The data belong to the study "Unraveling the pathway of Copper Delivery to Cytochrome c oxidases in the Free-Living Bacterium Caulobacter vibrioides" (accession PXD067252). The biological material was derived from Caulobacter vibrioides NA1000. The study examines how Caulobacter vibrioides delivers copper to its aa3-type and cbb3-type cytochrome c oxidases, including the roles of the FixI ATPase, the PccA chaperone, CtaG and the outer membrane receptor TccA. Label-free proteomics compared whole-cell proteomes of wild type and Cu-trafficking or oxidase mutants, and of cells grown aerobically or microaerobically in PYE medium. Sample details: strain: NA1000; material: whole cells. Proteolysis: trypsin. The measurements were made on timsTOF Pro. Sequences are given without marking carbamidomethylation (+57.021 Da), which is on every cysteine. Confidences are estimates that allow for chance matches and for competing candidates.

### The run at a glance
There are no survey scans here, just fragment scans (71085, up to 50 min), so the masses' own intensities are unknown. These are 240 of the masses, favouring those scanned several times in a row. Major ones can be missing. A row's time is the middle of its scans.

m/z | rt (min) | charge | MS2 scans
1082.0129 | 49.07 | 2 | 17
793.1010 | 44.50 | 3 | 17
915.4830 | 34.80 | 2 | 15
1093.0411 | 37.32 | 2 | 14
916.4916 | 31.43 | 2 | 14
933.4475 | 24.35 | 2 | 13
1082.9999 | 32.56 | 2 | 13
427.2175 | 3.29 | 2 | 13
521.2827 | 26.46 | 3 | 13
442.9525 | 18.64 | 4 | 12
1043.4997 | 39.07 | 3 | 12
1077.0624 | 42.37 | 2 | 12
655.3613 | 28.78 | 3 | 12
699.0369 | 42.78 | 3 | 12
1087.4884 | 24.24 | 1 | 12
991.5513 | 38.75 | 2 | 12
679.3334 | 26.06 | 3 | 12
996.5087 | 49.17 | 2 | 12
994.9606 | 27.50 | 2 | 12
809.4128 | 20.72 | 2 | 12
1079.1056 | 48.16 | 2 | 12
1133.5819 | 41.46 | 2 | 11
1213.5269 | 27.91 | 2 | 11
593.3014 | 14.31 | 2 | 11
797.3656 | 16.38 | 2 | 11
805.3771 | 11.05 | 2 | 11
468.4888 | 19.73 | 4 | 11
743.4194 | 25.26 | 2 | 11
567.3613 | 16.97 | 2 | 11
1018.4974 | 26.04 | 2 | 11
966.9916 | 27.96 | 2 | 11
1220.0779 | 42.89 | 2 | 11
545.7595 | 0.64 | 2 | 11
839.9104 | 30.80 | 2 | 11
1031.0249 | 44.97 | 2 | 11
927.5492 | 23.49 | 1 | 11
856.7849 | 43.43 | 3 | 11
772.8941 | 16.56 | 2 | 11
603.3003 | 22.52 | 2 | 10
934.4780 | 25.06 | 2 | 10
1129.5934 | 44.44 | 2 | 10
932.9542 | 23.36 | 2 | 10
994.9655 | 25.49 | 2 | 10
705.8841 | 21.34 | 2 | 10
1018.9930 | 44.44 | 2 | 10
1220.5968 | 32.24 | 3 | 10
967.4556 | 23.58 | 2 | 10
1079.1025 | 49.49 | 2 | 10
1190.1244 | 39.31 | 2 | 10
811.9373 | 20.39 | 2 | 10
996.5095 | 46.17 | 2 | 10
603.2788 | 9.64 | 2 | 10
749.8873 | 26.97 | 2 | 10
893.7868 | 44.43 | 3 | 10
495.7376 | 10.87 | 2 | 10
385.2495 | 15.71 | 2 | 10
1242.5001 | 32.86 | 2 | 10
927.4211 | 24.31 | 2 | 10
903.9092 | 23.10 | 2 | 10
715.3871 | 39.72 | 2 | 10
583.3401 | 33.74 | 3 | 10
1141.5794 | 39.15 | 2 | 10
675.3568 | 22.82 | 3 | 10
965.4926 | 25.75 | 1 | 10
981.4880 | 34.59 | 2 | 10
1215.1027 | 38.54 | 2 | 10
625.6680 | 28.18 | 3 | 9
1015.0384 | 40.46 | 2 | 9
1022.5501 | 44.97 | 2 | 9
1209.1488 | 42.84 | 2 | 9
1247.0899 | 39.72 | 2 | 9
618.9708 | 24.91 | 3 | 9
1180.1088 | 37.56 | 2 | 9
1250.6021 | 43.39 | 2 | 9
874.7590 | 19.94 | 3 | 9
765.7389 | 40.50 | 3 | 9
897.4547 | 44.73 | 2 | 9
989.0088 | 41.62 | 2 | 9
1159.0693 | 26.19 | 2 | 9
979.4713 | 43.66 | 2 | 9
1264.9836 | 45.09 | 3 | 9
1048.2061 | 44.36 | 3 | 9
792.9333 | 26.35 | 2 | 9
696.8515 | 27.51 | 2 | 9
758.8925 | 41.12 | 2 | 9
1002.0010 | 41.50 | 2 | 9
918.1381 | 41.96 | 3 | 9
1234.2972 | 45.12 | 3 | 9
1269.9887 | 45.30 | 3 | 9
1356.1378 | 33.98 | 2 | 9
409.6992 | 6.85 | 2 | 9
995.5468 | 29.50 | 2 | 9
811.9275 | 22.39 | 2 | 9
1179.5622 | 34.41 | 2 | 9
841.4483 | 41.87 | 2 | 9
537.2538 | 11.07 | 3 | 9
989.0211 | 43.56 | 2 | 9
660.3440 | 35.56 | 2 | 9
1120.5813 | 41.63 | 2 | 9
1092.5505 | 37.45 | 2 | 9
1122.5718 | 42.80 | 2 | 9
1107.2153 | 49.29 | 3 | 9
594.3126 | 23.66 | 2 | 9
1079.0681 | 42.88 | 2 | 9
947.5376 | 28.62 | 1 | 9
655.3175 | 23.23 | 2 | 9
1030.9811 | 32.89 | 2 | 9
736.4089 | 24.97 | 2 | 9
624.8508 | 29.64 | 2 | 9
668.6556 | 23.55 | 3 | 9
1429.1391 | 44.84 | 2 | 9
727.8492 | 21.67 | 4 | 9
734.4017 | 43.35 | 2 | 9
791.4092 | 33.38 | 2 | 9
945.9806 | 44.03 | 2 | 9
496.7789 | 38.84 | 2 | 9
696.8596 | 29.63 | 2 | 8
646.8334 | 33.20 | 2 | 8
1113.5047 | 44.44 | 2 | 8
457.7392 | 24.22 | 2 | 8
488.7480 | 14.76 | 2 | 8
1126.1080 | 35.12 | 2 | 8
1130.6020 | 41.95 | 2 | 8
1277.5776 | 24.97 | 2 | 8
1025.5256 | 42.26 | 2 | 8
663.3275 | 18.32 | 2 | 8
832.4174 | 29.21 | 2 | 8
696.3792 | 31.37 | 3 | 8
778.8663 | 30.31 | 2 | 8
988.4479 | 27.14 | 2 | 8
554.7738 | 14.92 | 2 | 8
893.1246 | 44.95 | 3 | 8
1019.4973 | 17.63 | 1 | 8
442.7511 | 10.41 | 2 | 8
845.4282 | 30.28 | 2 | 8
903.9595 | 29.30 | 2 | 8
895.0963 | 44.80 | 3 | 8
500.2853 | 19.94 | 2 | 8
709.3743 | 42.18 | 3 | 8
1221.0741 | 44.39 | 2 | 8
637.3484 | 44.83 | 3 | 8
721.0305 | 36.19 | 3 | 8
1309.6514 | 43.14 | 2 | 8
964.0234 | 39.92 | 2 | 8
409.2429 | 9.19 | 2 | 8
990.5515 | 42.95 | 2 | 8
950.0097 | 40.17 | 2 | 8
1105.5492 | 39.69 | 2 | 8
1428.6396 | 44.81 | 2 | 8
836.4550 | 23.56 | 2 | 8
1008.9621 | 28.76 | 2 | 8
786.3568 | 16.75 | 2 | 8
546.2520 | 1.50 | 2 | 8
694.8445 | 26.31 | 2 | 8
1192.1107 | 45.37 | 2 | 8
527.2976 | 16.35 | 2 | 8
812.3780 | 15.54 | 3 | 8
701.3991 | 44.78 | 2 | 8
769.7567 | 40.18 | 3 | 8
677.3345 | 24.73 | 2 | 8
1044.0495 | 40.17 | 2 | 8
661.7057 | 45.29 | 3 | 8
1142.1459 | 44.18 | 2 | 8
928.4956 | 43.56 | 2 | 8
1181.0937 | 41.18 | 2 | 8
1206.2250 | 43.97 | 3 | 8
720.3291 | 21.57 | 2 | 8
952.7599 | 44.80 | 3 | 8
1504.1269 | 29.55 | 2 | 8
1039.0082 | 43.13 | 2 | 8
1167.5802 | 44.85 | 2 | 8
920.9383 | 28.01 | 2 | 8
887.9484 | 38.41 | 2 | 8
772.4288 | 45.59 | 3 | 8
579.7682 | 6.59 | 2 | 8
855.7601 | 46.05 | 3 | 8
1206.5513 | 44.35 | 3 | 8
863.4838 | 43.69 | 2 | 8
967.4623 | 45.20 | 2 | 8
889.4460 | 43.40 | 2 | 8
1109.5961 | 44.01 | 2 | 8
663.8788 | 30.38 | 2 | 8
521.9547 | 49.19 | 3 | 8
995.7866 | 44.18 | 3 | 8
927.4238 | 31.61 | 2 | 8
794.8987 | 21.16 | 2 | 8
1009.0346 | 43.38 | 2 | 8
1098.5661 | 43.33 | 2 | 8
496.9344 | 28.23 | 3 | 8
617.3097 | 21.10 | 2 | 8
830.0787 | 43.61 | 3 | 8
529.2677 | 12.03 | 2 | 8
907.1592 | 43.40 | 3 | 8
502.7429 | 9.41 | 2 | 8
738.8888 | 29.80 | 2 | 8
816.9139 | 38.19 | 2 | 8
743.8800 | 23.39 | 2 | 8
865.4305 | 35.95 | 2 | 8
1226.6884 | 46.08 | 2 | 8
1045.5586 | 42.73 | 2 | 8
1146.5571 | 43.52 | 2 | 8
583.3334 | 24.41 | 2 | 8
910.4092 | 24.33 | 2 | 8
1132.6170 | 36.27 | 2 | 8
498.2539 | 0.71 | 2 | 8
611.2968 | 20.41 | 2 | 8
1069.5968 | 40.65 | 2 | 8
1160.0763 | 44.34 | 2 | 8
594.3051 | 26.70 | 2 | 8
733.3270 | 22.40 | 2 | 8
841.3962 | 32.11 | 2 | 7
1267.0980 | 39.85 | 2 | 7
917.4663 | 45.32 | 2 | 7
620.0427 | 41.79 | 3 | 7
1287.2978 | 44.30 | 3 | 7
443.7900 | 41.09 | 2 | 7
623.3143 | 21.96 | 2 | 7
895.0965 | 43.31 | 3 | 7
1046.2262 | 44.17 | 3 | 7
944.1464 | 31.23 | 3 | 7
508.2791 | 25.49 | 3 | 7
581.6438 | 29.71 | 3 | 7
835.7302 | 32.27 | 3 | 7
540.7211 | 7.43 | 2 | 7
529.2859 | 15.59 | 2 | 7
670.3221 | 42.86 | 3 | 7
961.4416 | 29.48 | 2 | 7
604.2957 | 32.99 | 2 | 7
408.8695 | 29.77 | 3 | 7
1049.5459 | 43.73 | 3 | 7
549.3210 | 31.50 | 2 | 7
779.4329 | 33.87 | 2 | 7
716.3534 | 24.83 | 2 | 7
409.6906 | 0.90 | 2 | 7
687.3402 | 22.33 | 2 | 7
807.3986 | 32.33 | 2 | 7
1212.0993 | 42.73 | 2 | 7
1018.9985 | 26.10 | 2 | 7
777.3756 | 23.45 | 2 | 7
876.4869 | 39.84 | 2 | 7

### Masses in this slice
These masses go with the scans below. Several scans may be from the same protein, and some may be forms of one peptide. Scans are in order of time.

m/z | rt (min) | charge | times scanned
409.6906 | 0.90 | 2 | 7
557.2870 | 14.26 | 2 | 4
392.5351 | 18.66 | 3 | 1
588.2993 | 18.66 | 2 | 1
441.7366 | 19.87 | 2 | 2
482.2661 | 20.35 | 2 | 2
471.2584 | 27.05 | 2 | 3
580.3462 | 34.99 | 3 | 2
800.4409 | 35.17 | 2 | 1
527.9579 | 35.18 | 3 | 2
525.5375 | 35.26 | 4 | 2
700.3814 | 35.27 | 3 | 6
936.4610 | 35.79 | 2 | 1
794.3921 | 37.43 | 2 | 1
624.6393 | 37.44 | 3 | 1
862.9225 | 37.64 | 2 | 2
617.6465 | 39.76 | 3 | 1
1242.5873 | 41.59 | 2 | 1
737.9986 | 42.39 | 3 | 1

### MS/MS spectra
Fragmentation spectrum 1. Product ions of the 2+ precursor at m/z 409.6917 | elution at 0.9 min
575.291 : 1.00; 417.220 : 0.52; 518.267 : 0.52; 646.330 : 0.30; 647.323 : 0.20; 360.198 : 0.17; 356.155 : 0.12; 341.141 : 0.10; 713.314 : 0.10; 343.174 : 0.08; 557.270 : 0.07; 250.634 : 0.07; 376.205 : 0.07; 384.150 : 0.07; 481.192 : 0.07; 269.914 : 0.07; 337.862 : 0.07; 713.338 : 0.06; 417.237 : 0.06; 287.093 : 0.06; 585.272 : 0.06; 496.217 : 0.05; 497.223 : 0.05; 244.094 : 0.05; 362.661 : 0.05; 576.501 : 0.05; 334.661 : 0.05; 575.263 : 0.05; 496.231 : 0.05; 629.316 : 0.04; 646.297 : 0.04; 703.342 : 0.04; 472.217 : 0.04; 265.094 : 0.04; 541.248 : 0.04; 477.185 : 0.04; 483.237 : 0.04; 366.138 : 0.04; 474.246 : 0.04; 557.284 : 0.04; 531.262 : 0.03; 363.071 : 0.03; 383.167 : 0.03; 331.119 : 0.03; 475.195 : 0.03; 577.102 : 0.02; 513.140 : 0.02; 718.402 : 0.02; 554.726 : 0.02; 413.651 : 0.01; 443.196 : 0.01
Peptide: DGAGTGNAR (99%)
Labelled peaks: 360.198 [y3] | 417.220 [y4] | 518.267 [y5] | 575.291 [y6] | 646.330 [y7] | 703.342 [y8] | 244.094 [b3] | 343.174 [y3-NH3] | 250.634 [y5-H2O^2+] | 557.284 [y6-H2O] | 384.150 [b5-H2O]

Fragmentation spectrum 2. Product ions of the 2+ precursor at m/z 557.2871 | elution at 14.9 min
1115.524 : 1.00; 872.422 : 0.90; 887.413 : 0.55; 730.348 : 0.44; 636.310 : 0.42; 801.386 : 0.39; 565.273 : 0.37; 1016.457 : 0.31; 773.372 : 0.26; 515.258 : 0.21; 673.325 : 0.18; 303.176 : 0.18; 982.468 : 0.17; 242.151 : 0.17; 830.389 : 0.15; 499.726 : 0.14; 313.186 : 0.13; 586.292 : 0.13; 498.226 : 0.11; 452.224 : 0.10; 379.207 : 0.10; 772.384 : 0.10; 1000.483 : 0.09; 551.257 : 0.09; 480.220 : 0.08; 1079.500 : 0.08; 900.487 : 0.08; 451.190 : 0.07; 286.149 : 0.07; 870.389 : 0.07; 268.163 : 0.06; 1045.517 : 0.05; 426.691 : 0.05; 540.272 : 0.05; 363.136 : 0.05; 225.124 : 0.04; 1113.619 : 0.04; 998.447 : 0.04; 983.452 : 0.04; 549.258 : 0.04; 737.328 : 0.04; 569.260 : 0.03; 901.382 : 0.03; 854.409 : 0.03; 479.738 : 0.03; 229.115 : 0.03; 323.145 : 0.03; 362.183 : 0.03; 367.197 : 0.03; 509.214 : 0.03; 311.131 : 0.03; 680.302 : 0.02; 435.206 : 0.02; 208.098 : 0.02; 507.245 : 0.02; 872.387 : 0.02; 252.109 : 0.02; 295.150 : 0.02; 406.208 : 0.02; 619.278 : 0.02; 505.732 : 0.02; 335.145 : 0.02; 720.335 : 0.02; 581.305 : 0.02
Peptide: LQAAGSAPDQR (99%)
Labelled peaks: 303.176 [y2] | 515.258 [y4] | 586.292 [y5] | 673.325 [y6] | 730.348 [y7] | 801.386 [y8] | 872.422 [y9] | 1000.483 [y10] | 242.151 [b2] | 313.186 [b3] | 286.149 [y2-NH3] | 498.226 [y4-NH3] | 569.260 [y5-NH3] | 854.409 [y9-H2O] | 982.468 [y10-H2O] | 983.452 [y10-NH3] | 225.124 [b2-NH3] | 367.197 [b4-NH3] | 581.305 [b7-H2O]
Another precursor seems to contribute: VEGGHAGEFGR [z=2] - 379.207 [y3] | 480.220 [b5] | 551.257 [b6] | 565.273 [y5] | 636.310 [y6] | 773.372 [y7] | 830.389 [y8] | 887.413 [y9] | 1016.457 [y10]

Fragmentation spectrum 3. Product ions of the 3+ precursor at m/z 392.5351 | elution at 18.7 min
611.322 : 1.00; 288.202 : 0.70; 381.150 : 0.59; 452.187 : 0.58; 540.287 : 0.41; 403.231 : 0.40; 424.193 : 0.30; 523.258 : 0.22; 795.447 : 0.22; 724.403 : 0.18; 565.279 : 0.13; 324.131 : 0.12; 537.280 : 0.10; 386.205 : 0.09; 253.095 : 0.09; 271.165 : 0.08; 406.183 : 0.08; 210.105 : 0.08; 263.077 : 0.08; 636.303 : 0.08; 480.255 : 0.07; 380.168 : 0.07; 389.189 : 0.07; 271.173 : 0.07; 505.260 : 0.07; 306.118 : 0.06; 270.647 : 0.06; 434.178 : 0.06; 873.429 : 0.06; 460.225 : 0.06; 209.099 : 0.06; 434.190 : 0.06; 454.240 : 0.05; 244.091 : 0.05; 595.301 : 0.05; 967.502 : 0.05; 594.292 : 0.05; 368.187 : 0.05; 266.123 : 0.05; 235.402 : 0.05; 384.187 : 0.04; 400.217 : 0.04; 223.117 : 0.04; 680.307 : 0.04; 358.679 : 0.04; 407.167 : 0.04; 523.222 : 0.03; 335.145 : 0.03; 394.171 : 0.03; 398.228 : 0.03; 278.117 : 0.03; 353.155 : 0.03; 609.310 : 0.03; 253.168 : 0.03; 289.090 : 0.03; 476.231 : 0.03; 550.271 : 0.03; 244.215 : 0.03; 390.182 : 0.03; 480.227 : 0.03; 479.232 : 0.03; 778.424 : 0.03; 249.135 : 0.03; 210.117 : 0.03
Peptide: HAGDAIAHDLR (99%)
Labelled peaks: 288.202 [y2] | 403.231 [y3] | 540.287 [y4] | 270.647 [y4^2+] | 611.322 [y5] | 724.403 [y6] | 795.447 [y7] | 398.228 [y7^2+] | 967.502 [y9] | 209.099 [b2] | 266.123 [b3] | 381.150 [b4] | 452.187 [b5] | 565.279 [b6] | 636.303 [b7] | 271.173 [y2-NH3] | 386.205 [y3-NH3] | 523.258 [y4-NH3] | 594.292 [y5-NH3] | 778.424 [y7-NH3] | 434.178 [b5-H2O] | 353.155 [a4] | 424.193 [a5] | 244.091 [int. AGD] | 324.131 [int. AHD]

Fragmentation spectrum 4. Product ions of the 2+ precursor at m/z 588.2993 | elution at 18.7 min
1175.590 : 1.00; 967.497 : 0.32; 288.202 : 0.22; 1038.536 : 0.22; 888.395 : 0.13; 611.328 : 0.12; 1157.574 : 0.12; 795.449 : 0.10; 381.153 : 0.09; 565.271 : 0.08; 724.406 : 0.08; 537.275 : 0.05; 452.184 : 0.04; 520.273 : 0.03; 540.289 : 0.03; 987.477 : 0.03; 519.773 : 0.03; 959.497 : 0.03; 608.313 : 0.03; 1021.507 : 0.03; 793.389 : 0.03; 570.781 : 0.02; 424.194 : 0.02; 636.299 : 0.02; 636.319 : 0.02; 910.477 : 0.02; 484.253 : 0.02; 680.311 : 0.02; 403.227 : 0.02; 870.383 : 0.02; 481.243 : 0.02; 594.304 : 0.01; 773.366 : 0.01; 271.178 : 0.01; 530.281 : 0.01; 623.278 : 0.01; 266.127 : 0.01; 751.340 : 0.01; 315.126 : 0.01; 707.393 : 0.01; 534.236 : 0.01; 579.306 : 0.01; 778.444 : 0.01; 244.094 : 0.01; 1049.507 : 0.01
Same neutral mass as scan 3, at another charge and at about the same time. Shared peaks include scan 3's b6, y2, y3, y4, y5, y6, y7 and y9.
Peptide: HAGDAIAHDLR (99%)
Labelled peaks: 288.202 [y2] | 403.227 [y3] | 540.289 [y4] | 611.328 [y5] | 724.406 [y6] | 795.449 [y7] | 910.477 [y8] | 967.497 [y9] | 484.253 [y9^2+] | 1038.536 [y10] | 519.773 [y10^2+] | 266.127 [b3] | 381.153 [b4] | 452.184 [b5] | 565.271 [b6] | 636.319 [b7] | 773.366 [b8] | 888.395 [b9] | 271.178 [y2-NH3] | 594.304 [y5-NH3] | 707.393 [y6-NH3] | 1021.507 [y10-NH3] | 870.383 [b9-H2O] | 424.194 [a5] | 537.275 [a6] | 608.313 [a7] | 579.306 [prec-H2O^2+] | 1175.590 [prec] | 244.094 [int. AGD] | 520.273 [y10^2+ isotope]

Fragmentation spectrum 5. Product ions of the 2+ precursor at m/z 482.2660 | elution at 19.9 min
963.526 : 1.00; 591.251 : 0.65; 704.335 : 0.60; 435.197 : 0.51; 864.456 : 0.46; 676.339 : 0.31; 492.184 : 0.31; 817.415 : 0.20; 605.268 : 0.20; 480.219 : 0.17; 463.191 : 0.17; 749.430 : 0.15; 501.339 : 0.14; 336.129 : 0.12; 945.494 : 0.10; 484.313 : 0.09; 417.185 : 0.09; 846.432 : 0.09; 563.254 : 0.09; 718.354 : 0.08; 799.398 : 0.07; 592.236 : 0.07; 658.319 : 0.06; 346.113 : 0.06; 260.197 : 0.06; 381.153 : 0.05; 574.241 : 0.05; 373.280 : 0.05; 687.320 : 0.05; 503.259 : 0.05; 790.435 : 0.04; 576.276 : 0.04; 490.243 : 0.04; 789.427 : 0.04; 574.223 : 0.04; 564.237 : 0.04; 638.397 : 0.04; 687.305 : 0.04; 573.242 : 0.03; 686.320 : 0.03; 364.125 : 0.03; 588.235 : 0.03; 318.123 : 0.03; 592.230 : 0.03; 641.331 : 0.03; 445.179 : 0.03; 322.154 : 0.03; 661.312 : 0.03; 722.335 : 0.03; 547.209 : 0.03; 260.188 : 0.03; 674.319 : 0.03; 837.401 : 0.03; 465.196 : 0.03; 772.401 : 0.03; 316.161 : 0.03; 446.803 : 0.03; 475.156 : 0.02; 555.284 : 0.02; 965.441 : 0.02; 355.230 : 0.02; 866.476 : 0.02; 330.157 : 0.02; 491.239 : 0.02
Peptide: VDE(-18.01)HQLIK (75%) / VD(-18.01)EHQLIK (15%)
The doubt is over which residue is modified.
Labelled peaks, taking the likeliest candidate: 260.197 [y2] | 373.280 [y3] | 501.339 [y4] | 638.397 [y5] | 749.430 [y6] | 864.456 [y7] | 463.191 [b4] | 591.251 [b5] | 704.335 [b6] | 817.415 [b7] | 484.313 [y4-NH3] | 445.179 [b4-H2O] | 573.242 [b5-H2O] | 574.223 [b5-NH3] | 686.320 [b6-H2O] | 687.305 [b6-NH3] | 435.197 [a4] | 563.254 [a5] | 676.339 [a6] | 789.427 [a7] | 963.526 [prec] | 346.113 [int. DE(-18.01)H-H2O] | 355.230 [int. QLI] | 364.125 [int. DE(-18.01)H] | 490.243 [int. E(-18.01)HQL] | 492.184 [int. DE(-18.01)HQ]

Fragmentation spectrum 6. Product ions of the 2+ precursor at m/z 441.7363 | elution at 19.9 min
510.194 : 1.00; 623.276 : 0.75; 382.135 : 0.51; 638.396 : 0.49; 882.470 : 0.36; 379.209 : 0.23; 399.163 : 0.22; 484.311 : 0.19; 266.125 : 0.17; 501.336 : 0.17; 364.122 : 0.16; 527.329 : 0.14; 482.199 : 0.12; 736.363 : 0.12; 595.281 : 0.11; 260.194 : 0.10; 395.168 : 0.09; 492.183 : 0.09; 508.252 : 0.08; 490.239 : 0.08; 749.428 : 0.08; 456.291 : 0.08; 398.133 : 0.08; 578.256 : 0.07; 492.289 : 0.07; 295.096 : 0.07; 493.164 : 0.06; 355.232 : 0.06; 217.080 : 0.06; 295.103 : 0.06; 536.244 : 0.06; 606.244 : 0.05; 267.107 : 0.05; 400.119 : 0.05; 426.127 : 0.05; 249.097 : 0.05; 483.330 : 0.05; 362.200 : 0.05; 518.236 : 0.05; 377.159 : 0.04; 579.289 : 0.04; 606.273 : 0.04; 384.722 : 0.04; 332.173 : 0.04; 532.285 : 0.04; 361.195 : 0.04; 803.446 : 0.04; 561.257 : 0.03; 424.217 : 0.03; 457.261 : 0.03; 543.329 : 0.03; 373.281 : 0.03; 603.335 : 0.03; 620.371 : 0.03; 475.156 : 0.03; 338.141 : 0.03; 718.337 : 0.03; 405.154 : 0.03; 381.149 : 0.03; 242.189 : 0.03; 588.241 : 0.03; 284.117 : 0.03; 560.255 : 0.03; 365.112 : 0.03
Peptide: DEHQLIK (99%)
Labelled peaks: 260.194 [y2] | 373.281 [y3] | 501.336 [y4] | 638.396 [y5] | 382.135 [b3] | 510.194 [b4] | 623.276 [b5] | 736.363 [b6] | 483.330 [y4-H2O] | 484.311 [y4-NH3] | 749.428 [y6-H2O] | 364.122 [b3-H2O] | 492.183 [b4-H2O] | 493.164 [b4-NH3] | 606.244 [b5-NH3] | 217.080 [a2] | 482.199 [a4] | 595.281 [a5] | 882.470 [prec] | 249.097 [int. EH-H2O] | 266.125 [int. HQ] | 267.107 [int. EH] | 355.232 [int. QLI] | 377.159 [int. EHQ-H2O] | 379.209 [int. HQL] | 395.168 [int. EHQ] | 492.289 [int. HQLI] | 508.252 [int. EHQL]

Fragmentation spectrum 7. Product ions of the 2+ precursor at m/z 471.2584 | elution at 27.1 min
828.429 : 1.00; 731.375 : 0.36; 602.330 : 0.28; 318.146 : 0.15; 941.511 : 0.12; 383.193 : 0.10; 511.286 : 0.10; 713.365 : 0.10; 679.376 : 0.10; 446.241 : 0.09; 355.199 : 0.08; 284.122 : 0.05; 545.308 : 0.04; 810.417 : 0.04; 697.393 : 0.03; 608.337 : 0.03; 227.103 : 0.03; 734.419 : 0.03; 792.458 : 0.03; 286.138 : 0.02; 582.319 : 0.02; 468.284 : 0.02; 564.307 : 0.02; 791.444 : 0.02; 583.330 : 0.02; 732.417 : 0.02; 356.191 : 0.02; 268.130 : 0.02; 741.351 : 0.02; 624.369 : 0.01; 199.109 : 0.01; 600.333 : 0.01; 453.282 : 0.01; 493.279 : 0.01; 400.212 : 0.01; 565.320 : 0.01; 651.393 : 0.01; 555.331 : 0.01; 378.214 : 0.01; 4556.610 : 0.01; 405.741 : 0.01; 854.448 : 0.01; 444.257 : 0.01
Peptide: LPEGVKPAM (99%)
Labelled peaks: 318.146 [y3] | 446.241 [y4] | 545.308 [y5] | 602.330 [y6] | 731.375 [y7] | 828.429 [y8] | 624.369 [b6] | 792.458 [b8] | 713.365 [y7-H2O] | 810.417 [y8-H2O] | 941.511 [prec] | 199.109 [int. PE-CO] | 227.103 [int. PE] | 268.130 [int. EGV-H2O] | 284.122 [int. PEG] | 286.138 [int. EGV] | 383.193 [int. PEGV] | 511.286 [int. PEGVK] | 608.337 [int. PEGVKP]

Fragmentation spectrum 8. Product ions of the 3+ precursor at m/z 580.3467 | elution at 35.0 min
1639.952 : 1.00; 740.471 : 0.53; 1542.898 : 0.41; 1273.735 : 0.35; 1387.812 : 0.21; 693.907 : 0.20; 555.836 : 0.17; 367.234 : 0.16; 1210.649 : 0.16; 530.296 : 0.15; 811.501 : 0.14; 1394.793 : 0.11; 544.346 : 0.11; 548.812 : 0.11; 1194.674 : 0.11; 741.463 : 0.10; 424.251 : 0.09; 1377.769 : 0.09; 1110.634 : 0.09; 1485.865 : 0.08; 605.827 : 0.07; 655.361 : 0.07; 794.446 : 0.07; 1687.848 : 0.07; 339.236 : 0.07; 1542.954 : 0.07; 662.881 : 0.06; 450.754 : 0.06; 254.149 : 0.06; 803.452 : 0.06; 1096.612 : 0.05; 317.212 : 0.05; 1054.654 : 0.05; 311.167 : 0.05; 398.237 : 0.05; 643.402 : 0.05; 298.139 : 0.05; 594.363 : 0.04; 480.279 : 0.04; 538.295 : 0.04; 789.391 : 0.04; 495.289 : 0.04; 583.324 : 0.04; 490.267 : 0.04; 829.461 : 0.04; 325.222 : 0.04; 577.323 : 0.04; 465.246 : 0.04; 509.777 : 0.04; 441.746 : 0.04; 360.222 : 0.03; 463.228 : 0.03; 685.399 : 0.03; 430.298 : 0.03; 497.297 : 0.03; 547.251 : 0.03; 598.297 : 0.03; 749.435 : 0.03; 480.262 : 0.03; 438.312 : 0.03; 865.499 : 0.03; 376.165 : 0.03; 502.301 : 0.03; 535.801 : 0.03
Peptide: VPGVLYGGGKAPVNIAVK (99%)
Labelled peaks: 430.298 [y4] | 544.346 [y5] | 643.402 [y6] | 740.471 [y7] | 811.501 [y8] | 555.836 [y12^2+] | 1273.735 [y13] | 693.907 [y14^2+] | 1485.865 [y15] | 1542.898 [y16] | 1639.952 [y17] | 254.149 [b3] | 1096.612 [b12] | 548.812 [b12^2+] | 655.361 [b14^2+] | 685.399 [y14-NH3^2+] | 367.234 [int. PGVL] | 398.237 [int. VNIA] | 424.251 [int. PVNI] | 495.289 [int. PVNIA] | 530.296 [int. PGVLY] | 594.363 [int. PVNIAV]

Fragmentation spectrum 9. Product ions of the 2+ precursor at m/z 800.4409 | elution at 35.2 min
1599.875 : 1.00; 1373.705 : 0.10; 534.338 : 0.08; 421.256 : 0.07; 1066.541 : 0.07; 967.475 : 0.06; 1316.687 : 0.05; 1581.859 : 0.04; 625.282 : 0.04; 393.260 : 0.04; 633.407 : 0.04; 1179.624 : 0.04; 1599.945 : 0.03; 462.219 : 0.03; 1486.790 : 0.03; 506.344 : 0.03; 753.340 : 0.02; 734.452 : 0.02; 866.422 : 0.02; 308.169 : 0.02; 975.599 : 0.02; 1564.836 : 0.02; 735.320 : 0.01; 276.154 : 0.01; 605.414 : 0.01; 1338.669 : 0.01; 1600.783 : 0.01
Peptide: LLGHLVTLQYGEEK (99%)
Labelled peaks: 276.154 [y2] | 462.219 [y4] | 625.282 [y5] | 753.340 [y6] | 866.422 [y7] | 967.475 [y8] | 1066.541 [y9] | 1179.624 [y10] | 1316.687 [y11] | 1373.705 [y12] | 1486.790 [y13] | 421.256 [b4] | 534.338 [b5] | 633.407 [b6] | 734.452 [b7] | 975.599 [b9] | 393.260 [a4] | 506.344 [a5] | 605.414 [a6] | 1599.875 [prec] | 308.169 [int. LGH]

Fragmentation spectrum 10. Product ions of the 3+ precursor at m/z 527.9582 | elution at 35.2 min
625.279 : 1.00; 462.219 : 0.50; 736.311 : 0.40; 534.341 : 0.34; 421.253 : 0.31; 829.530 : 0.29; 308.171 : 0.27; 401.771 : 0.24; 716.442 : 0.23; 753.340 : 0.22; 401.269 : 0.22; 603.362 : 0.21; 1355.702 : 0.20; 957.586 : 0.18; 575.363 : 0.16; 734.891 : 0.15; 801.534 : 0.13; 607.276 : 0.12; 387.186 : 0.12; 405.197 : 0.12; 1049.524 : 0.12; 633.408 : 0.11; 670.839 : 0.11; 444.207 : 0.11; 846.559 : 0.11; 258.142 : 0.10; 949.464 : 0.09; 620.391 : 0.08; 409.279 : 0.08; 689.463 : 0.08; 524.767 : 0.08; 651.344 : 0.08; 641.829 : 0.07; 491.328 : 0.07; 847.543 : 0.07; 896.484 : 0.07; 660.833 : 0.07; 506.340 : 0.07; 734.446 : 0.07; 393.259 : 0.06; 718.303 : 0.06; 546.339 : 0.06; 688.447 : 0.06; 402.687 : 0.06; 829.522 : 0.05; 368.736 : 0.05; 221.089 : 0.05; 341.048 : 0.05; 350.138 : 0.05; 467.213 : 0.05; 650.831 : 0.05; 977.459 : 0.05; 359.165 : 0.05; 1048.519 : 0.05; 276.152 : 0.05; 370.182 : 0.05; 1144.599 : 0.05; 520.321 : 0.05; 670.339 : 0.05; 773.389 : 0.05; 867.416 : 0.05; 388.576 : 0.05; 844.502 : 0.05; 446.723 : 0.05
Compared with scan 9, the neutral mass is about 18.01 Da lighter. Shared peaks include scan 9's b4, b5, b6, y2, y4, y5 and y6. Shifted by that mass: scan 9's b7 to 716.442, b9 to 957.586, y8 to 949.464, y9 to 1048.519, y12 to 1355.702.
Peptide: LLGHLVT(-18.01)LQYGEEK (80%)
Labelled peaks: 276.152 [y2] | 405.197 [y3] | 462.219 [y4] | 625.279 [y5] | 753.340 [y6] | 949.464 [y8] | 1048.519 [y9] | 524.767 [y9^2+] | 1355.702 [y12] | 734.891 [y13^2+] | 421.253 [b4] | 534.341 [b5] | 633.408 [b6] | 716.442 [b7] | 829.530 [b8] | 957.586 [b9] | 258.142 [y2-H2O] | 387.186 [y3-H2O] | 444.207 [y4-H2O] | 607.276 [y5-H2O] | 736.311 [y6-NH3] | 1144.599 [y10-NH3] | 393.259 [a4] | 506.340 [a5] | 688.447 [a7] | 801.534 [a8] | 221.089 [int. YG] | 308.171 [int. LGH] | 409.279 [int. LVT(-18.01)L]

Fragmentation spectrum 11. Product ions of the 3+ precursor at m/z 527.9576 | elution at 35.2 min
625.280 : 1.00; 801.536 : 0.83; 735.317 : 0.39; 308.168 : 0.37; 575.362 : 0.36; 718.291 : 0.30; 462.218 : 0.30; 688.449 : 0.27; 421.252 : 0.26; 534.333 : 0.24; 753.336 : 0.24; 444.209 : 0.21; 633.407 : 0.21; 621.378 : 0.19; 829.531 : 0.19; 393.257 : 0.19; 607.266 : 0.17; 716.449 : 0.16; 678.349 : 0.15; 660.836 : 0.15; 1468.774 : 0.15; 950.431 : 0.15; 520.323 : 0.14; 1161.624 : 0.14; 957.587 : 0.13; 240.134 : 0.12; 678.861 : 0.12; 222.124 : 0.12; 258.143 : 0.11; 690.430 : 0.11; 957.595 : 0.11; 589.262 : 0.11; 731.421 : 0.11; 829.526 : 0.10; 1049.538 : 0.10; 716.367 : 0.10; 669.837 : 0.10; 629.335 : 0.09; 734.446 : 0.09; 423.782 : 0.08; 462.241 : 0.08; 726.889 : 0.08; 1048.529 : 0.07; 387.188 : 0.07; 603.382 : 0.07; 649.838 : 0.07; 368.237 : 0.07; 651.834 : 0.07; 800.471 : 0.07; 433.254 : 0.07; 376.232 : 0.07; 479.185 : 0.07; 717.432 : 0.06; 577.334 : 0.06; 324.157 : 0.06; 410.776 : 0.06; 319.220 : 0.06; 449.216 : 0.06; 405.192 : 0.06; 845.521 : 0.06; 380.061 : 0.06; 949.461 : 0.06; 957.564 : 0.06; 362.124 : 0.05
Peptide: unknown

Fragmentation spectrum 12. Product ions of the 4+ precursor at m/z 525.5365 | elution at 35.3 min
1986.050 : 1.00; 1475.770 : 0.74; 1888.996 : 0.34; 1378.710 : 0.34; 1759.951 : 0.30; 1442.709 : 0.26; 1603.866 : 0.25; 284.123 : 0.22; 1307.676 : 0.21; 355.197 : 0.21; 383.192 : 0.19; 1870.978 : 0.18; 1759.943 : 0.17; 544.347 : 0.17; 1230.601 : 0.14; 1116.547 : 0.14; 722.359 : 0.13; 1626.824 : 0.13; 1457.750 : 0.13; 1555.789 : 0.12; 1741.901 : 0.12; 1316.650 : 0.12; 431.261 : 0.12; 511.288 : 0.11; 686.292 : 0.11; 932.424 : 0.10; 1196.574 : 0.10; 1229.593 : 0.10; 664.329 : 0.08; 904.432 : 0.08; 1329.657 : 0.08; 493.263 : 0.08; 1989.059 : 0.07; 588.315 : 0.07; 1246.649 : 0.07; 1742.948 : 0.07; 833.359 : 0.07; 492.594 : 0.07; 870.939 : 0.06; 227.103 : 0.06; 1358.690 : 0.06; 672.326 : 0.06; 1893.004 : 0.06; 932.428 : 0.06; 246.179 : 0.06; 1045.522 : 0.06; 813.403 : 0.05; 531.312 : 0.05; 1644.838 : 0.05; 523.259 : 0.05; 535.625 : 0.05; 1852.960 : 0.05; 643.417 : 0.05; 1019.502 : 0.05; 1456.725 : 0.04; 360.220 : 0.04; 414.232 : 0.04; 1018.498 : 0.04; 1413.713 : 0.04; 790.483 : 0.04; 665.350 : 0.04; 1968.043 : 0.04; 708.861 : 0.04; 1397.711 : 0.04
Compared with scan 7, the neutral mass is about 1157.61 Da heavier. Moved by the same mass: that scan's y3 to 1475.770 (y13 here), y4 to 1603.866 (y14 here), y6 to 1759.951 (y16 here), y7 to 1888.996 (y17 here), y8 to 1986.050 (y18 here).
Peptide: LPEGVKPAMDRDFVIANVK (99%)
Labelled peaks: 246.179 [y2] | 360.220 [y3] | 431.261 [y4] | 544.347 [y5] | 643.417 [y6] | 790.483 [y7] | 531.312 [y9^2+] | 1307.676 [y11] | 1378.710 [y12] | 1475.770 [y13] | 492.594 [y13^3+] | 1603.866 [y14] | 1759.951 [y16] | 1888.996 [y17] | 1986.050 [y18] | 1456.725 [b13] | 1555.789 [b14] | 414.232 [y4-NH3] | 1457.750 [y13-H2O] | 1870.978 [y17-H2O] | 1968.043 [y18-H2O] | 227.103 [int. PE] | 284.123 [int. PEG] | 383.192 [int. PEGV] | 511.288 [int. PEGVK] | 686.292 [int. PAMDRD]

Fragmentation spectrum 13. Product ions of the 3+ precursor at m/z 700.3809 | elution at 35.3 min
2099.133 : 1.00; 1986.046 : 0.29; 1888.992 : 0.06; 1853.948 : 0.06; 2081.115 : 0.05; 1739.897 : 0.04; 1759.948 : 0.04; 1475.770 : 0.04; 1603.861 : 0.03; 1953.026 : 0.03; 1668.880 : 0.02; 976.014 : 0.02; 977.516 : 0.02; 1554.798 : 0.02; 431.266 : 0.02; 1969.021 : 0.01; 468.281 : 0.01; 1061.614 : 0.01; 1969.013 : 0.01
The same neutral mass as scan 12, in a different charge state and at about the same time. Shared peaks include scan 12's y4, y13, y14, y16, y17 and y18.
Peptide: LPEGVKPAMDRDFVIANVK (99%)
Labelled peaks: 431.266 [y4] | 1061.614 [y9] | 1475.770 [y13] | 1603.861 [y14] | 1759.948 [y16] | 1888.992 [y17] | 1986.046 [y18] | 1668.880 [b15] | 1739.897 [b16] | 1853.948 [b17] | 1953.026 [b18] | 1969.021 [y18-NH3] | 2099.133 [prec]

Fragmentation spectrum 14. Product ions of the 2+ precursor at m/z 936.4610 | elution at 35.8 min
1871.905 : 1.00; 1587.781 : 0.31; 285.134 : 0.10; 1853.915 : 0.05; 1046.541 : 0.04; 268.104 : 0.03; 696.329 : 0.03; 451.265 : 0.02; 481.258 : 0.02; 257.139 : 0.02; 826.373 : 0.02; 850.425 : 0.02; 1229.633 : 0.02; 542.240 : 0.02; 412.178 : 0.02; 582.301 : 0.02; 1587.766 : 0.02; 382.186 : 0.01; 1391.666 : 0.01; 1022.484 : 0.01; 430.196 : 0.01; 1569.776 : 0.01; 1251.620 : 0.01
Peptide: FHPVTDEPVHFDLYR (99%)
Labelled peaks: 451.265 [y3] | 850.425 [y6] | 1046.541 [y8] | 1391.666 [y11] | 696.329 [y11^2+] | 1587.781 [y13] | 285.134 [b2] | 382.186 [b3] | 481.258 [b4] | 582.301 [b5] | 826.373 [b7] | 1022.484 [b9] | 1569.776 [y13-H2O] | 257.139 [a2] | 1871.905 [prec]

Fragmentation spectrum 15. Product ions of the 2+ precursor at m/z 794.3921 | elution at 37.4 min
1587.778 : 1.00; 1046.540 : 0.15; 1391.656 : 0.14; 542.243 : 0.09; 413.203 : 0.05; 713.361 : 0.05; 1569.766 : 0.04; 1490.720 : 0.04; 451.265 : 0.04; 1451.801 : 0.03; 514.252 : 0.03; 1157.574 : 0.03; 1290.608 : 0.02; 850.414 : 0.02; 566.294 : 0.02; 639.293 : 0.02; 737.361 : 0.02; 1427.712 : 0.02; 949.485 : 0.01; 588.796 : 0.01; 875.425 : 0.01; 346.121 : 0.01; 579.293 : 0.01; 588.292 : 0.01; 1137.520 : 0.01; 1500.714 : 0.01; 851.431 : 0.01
Compared with scan 14, this peptide measures about 284.14 Da lighter. Recurring here: that scan's y3, y6, y8 and y11. Moved by the same mass: that scan's b7 to 542.243 (b5 here).
Peptide: PVTDEPVHFDLYR (99%)
Labelled peaks: 451.265 [y3] | 566.294 [y4] | 713.361 [y5] | 850.414 [y6] | 949.485 [y7] | 1046.540 [y8] | 588.292 [y9^2+] | 1290.608 [y10] | 1391.656 [y11] | 1490.720 [y12] | 413.203 [b4] | 542.243 [b5] | 639.293 [b6] | 875.425 [b8] | 1137.520 [b10] | 1157.574 [y9-H2O] | 579.293 [y9-H2O^2+] | 737.361 [y12-NH3^2+] | 514.252 [a5] | 1587.778 [prec] | 346.121 [int. TDE] | 588.796 [y9^2+ isotope]

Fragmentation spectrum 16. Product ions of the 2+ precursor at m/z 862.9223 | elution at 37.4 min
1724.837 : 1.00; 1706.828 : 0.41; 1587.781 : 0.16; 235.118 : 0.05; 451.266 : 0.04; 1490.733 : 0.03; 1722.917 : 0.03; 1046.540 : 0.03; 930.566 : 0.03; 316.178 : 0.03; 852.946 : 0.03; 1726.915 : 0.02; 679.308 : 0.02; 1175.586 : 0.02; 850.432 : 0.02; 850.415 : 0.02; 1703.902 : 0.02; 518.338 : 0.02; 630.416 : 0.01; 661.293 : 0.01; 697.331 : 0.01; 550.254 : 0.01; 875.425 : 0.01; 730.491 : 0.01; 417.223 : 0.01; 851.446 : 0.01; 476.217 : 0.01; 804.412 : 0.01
Compared with scan 15, the neutral mass is about 137.06 Da heavier. The peaks in common include scan 15's y3, y6, y8 and y12. Shifted by that mass: that scan's b4 to 550.254 (b5 here), b5 to 679.308 (b6 here).
Peptide: HPVTDEPVHFDLYR (90%)
Labelled peaks: 451.266 [y3] | 850.415 [y6] | 1046.540 [y8] | 1175.586 [y9] | 1490.733 [y12] | 1587.781 [y13] | 235.118 [b2] | 550.254 [b5] | 679.308 [b6] | 875.425 [b8] | 316.178 [b3-H2O] | 417.223 [b4-H2O] | 661.293 [b6-H2O] | 1724.837 [prec]

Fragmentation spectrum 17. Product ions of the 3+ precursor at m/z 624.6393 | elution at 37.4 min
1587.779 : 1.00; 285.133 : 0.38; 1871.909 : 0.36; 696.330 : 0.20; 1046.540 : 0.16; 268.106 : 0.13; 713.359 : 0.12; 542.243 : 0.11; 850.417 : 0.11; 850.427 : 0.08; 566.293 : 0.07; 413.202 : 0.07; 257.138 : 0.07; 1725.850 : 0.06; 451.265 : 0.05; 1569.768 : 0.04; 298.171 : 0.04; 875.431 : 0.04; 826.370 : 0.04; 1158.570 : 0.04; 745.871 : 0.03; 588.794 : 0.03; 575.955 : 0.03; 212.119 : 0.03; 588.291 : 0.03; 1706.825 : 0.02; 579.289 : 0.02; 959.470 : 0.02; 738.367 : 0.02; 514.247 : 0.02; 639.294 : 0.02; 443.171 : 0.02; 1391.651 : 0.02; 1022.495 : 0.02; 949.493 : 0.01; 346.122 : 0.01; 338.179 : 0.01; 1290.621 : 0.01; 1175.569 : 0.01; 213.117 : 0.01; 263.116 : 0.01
Same neutral mass as scan 14, at another charge, but 2 min later. The peaks in common include that scan's b7, b9, y3, y6, y8, y11, y11^2+ and y13.
Peptide: FHPVTDEPVHFDLYR (99%)
Labelled peaks: 338.179 [y2] | 451.265 [y3] | 566.293 [y4] | 713.359 [y5] | 850.417 [y6] | 949.493 [y7] | 1046.540 [y8] | 1175.569 [y9] | 588.291 [y9^2+] | 1290.621 [y10] | 1391.651 [y11] | 696.330 [y11^2+] | 745.871 [y12^2+] | 1587.779 [y13] | 285.133 [b2] | 826.370 [b7] | 1022.495 [b9] | 1158.570 [y9-NH3] | 579.289 [y9-H2O^2+] | 1569.768 [y13-H2O] | 1706.825 [y14-H2O] | 257.138 [a2] | 1871.909 [prec] | 346.122 [int. TDE] | 413.202 [int. PVTD] | 542.243 [int. PVTDE] | 639.294 [int. PVTDEP] | 588.794 [y9^2+ isotope]

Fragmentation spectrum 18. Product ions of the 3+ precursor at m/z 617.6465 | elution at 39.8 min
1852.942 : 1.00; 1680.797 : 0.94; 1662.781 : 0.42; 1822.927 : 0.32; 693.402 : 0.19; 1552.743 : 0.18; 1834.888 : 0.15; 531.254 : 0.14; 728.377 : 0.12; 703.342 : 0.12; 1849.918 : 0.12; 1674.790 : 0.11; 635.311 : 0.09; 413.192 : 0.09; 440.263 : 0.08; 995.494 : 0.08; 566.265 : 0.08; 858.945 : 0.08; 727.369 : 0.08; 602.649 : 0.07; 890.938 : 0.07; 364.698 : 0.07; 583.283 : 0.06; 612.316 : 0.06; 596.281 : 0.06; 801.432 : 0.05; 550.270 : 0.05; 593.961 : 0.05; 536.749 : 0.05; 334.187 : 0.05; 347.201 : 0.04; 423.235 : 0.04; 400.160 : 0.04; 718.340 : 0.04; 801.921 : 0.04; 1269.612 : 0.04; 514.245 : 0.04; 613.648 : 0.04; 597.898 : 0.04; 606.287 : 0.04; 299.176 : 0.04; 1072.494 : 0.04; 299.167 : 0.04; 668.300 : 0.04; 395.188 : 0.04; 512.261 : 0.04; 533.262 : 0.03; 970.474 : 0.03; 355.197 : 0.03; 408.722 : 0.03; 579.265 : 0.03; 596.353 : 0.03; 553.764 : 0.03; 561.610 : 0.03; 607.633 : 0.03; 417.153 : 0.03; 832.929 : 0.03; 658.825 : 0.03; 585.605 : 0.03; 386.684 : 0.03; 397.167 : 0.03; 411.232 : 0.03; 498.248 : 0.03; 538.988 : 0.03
Peptide: AVQFHPVTDEPVHFDL (45%)
Labelled peaks: 531.254 [y4] | 727.369 [y6] | 1072.494 [y9] | 536.749 [y9^2+] | 703.342 [y12^2+] | 1552.743 [y13] | 1680.797 [y14] | 593.961 [y15^3+] | 299.176 [b3] | 995.494 [b9] | 498.248 [b9^2+] | 612.316 [y5-H2O] | 1662.781 [y14-H2O] | 566.265 [b5-NH3] | 553.764 [b10-H2O^2+] | 334.187 [int. HPV] | 400.160 [int. HFD] | 413.192 [int. QFH] | 512.261 [int. VQFH] | 596.281 [int. PVHFD]

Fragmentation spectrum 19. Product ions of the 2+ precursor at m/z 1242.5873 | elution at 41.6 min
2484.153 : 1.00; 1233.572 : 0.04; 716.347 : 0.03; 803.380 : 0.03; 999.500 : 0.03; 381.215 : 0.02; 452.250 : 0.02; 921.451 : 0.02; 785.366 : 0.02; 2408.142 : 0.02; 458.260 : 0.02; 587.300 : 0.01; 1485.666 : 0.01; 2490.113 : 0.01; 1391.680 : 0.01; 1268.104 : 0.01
Peptide: ISGSIEESPVSGFTGDGPEWASFK (90%)
Labelled peaks: 381.215 [y3] | 452.250 [y4] | 921.451 [y8] | 1485.666 [y14] | 458.260 [b5] | 587.300 [b6] | 716.347 [b7] | 803.380 [b8] | 999.500 [b10] | 1391.680 [b14] | 785.366 [b8-H2O] | 1233.572 [prec-H2O^2+] | 2484.153 [prec]

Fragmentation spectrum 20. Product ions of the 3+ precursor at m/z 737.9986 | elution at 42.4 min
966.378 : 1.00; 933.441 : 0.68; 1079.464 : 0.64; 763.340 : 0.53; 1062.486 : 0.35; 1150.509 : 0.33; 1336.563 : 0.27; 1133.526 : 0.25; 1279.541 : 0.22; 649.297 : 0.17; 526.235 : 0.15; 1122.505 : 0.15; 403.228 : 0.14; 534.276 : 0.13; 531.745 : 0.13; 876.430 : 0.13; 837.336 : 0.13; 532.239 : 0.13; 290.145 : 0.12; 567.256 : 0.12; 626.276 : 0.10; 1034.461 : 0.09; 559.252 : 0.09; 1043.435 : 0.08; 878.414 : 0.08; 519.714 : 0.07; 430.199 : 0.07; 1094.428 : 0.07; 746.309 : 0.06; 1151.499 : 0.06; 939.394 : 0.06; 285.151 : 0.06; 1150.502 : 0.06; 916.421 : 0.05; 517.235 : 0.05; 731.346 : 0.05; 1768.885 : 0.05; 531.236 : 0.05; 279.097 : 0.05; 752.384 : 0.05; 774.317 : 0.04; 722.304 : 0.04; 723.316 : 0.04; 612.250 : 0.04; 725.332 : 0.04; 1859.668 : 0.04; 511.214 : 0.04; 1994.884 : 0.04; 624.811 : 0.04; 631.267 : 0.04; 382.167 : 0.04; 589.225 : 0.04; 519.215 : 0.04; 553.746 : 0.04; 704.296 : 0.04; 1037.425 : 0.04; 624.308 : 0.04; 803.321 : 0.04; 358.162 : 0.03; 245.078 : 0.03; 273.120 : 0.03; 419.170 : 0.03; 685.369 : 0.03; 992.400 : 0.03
Peptide: GTRDEYDELAEGLNDMLDR (99%)
Labelled peaks: 290.145 [y2] | 403.228 [y3] | 534.276 [y4] | 649.297 [y5] | 763.340 [y6] | 382.167 [y6^2+] | 876.430 [y7] | 933.441 [y8] | 1062.486 [y9] | 531.745 [y9^2+] | 1133.526 [y10] | 567.256 [y10^2+] | 430.199 [b4] | 559.252 [b5] | 722.304 [b6] | 837.336 [b7] | 419.170 [b7^2+] | 966.378 [b8] | 1079.464 [b9] | 1150.502 [b10] | 1279.541 [b11] | 1336.563 [b12] | 725.332 [b13^2+] | 273.120 [y2-NH3] | 517.235 [y4-NH3] | 746.309 [y6-NH3] | 916.421 [y8-NH3] | 704.296 [b6-H2O] | 531.236 [b9-H2O^2+] | 631.267 [b11-H2O^2+] | 1122.505 [a10] | 245.078 [int. DE] | 279.097 [int. YD] | 358.162 [int. DEL] | 1151.499 [b10 isotope]

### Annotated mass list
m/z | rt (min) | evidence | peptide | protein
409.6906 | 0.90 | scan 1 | DGAGTGNAR | rplY
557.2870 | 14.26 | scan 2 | LQAAGSAPDQR | histidine kinase (A0A0H3CAU7)
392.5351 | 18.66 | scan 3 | HAGDAIAHDLR | histidine kinase (A0A0H3CAU7)
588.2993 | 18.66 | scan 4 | HAGDAIAHDLR | histidine kinase (A0A0H3CAU7)
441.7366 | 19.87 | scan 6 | DEHQLIK | rplY
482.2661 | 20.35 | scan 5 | VDE(-18.01)HQLIK (site uncertain) | rplY
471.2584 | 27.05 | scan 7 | LPEGVKPAM | rplY
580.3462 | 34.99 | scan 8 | VPGVLYGGGKAPVNIAVK | rplY
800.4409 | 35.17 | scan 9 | LLGHLVTLQYGEEK | rplY
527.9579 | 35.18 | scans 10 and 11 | LLGHLVT(-18.01)LQYGEEK (uncertain) | rplY, if the peptide is right
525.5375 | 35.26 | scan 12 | LPEGVKPAMDRDFVIANVK | rplY
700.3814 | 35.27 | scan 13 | LPEGVKPAMDRDFVIANVK | rplY
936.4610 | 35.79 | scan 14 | FHPVTDEPVHFDLYR | rplY
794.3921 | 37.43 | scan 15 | PVTDEPVHFDLYR | rplY
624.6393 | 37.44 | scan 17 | FHPVTDEPVHFDLYR | rplY
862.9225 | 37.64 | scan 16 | HPVTDEPVHFDLYR | rplY
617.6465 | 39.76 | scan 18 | AVQFHPVTDEPVHFDL (only a guess) | rplY, if the peptide is right
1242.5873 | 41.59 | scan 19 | ISGSIEESPVSGFTGDGPEWASFK | histidine kinase (A0A0H3CAU7)
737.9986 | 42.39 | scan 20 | GTRDEYDELAEGLNDMLDR | histidine kinase (A0A0H3CAU7)

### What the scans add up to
- Scans 1, 5, 6, 7, 8, 9, 12, 13, 14, 15, 16 and 17: 10 peptides of Large ribosomal subunit protein bL25 (rplY, B8GZU9). These scans cover residues 12-20, 28-45, 58-71, 81-103 and 165-183 of its 197 residues. Scans 10 and 18 may belong here too.
- Scans 2, 3, 4, 19 and 20: 4 peptides of histidine kinase (CCNA_02842, A0A0H3CAU7). These scans cover residues 94-117, 214-232, 242-252 and 303-313 of its 468 residues.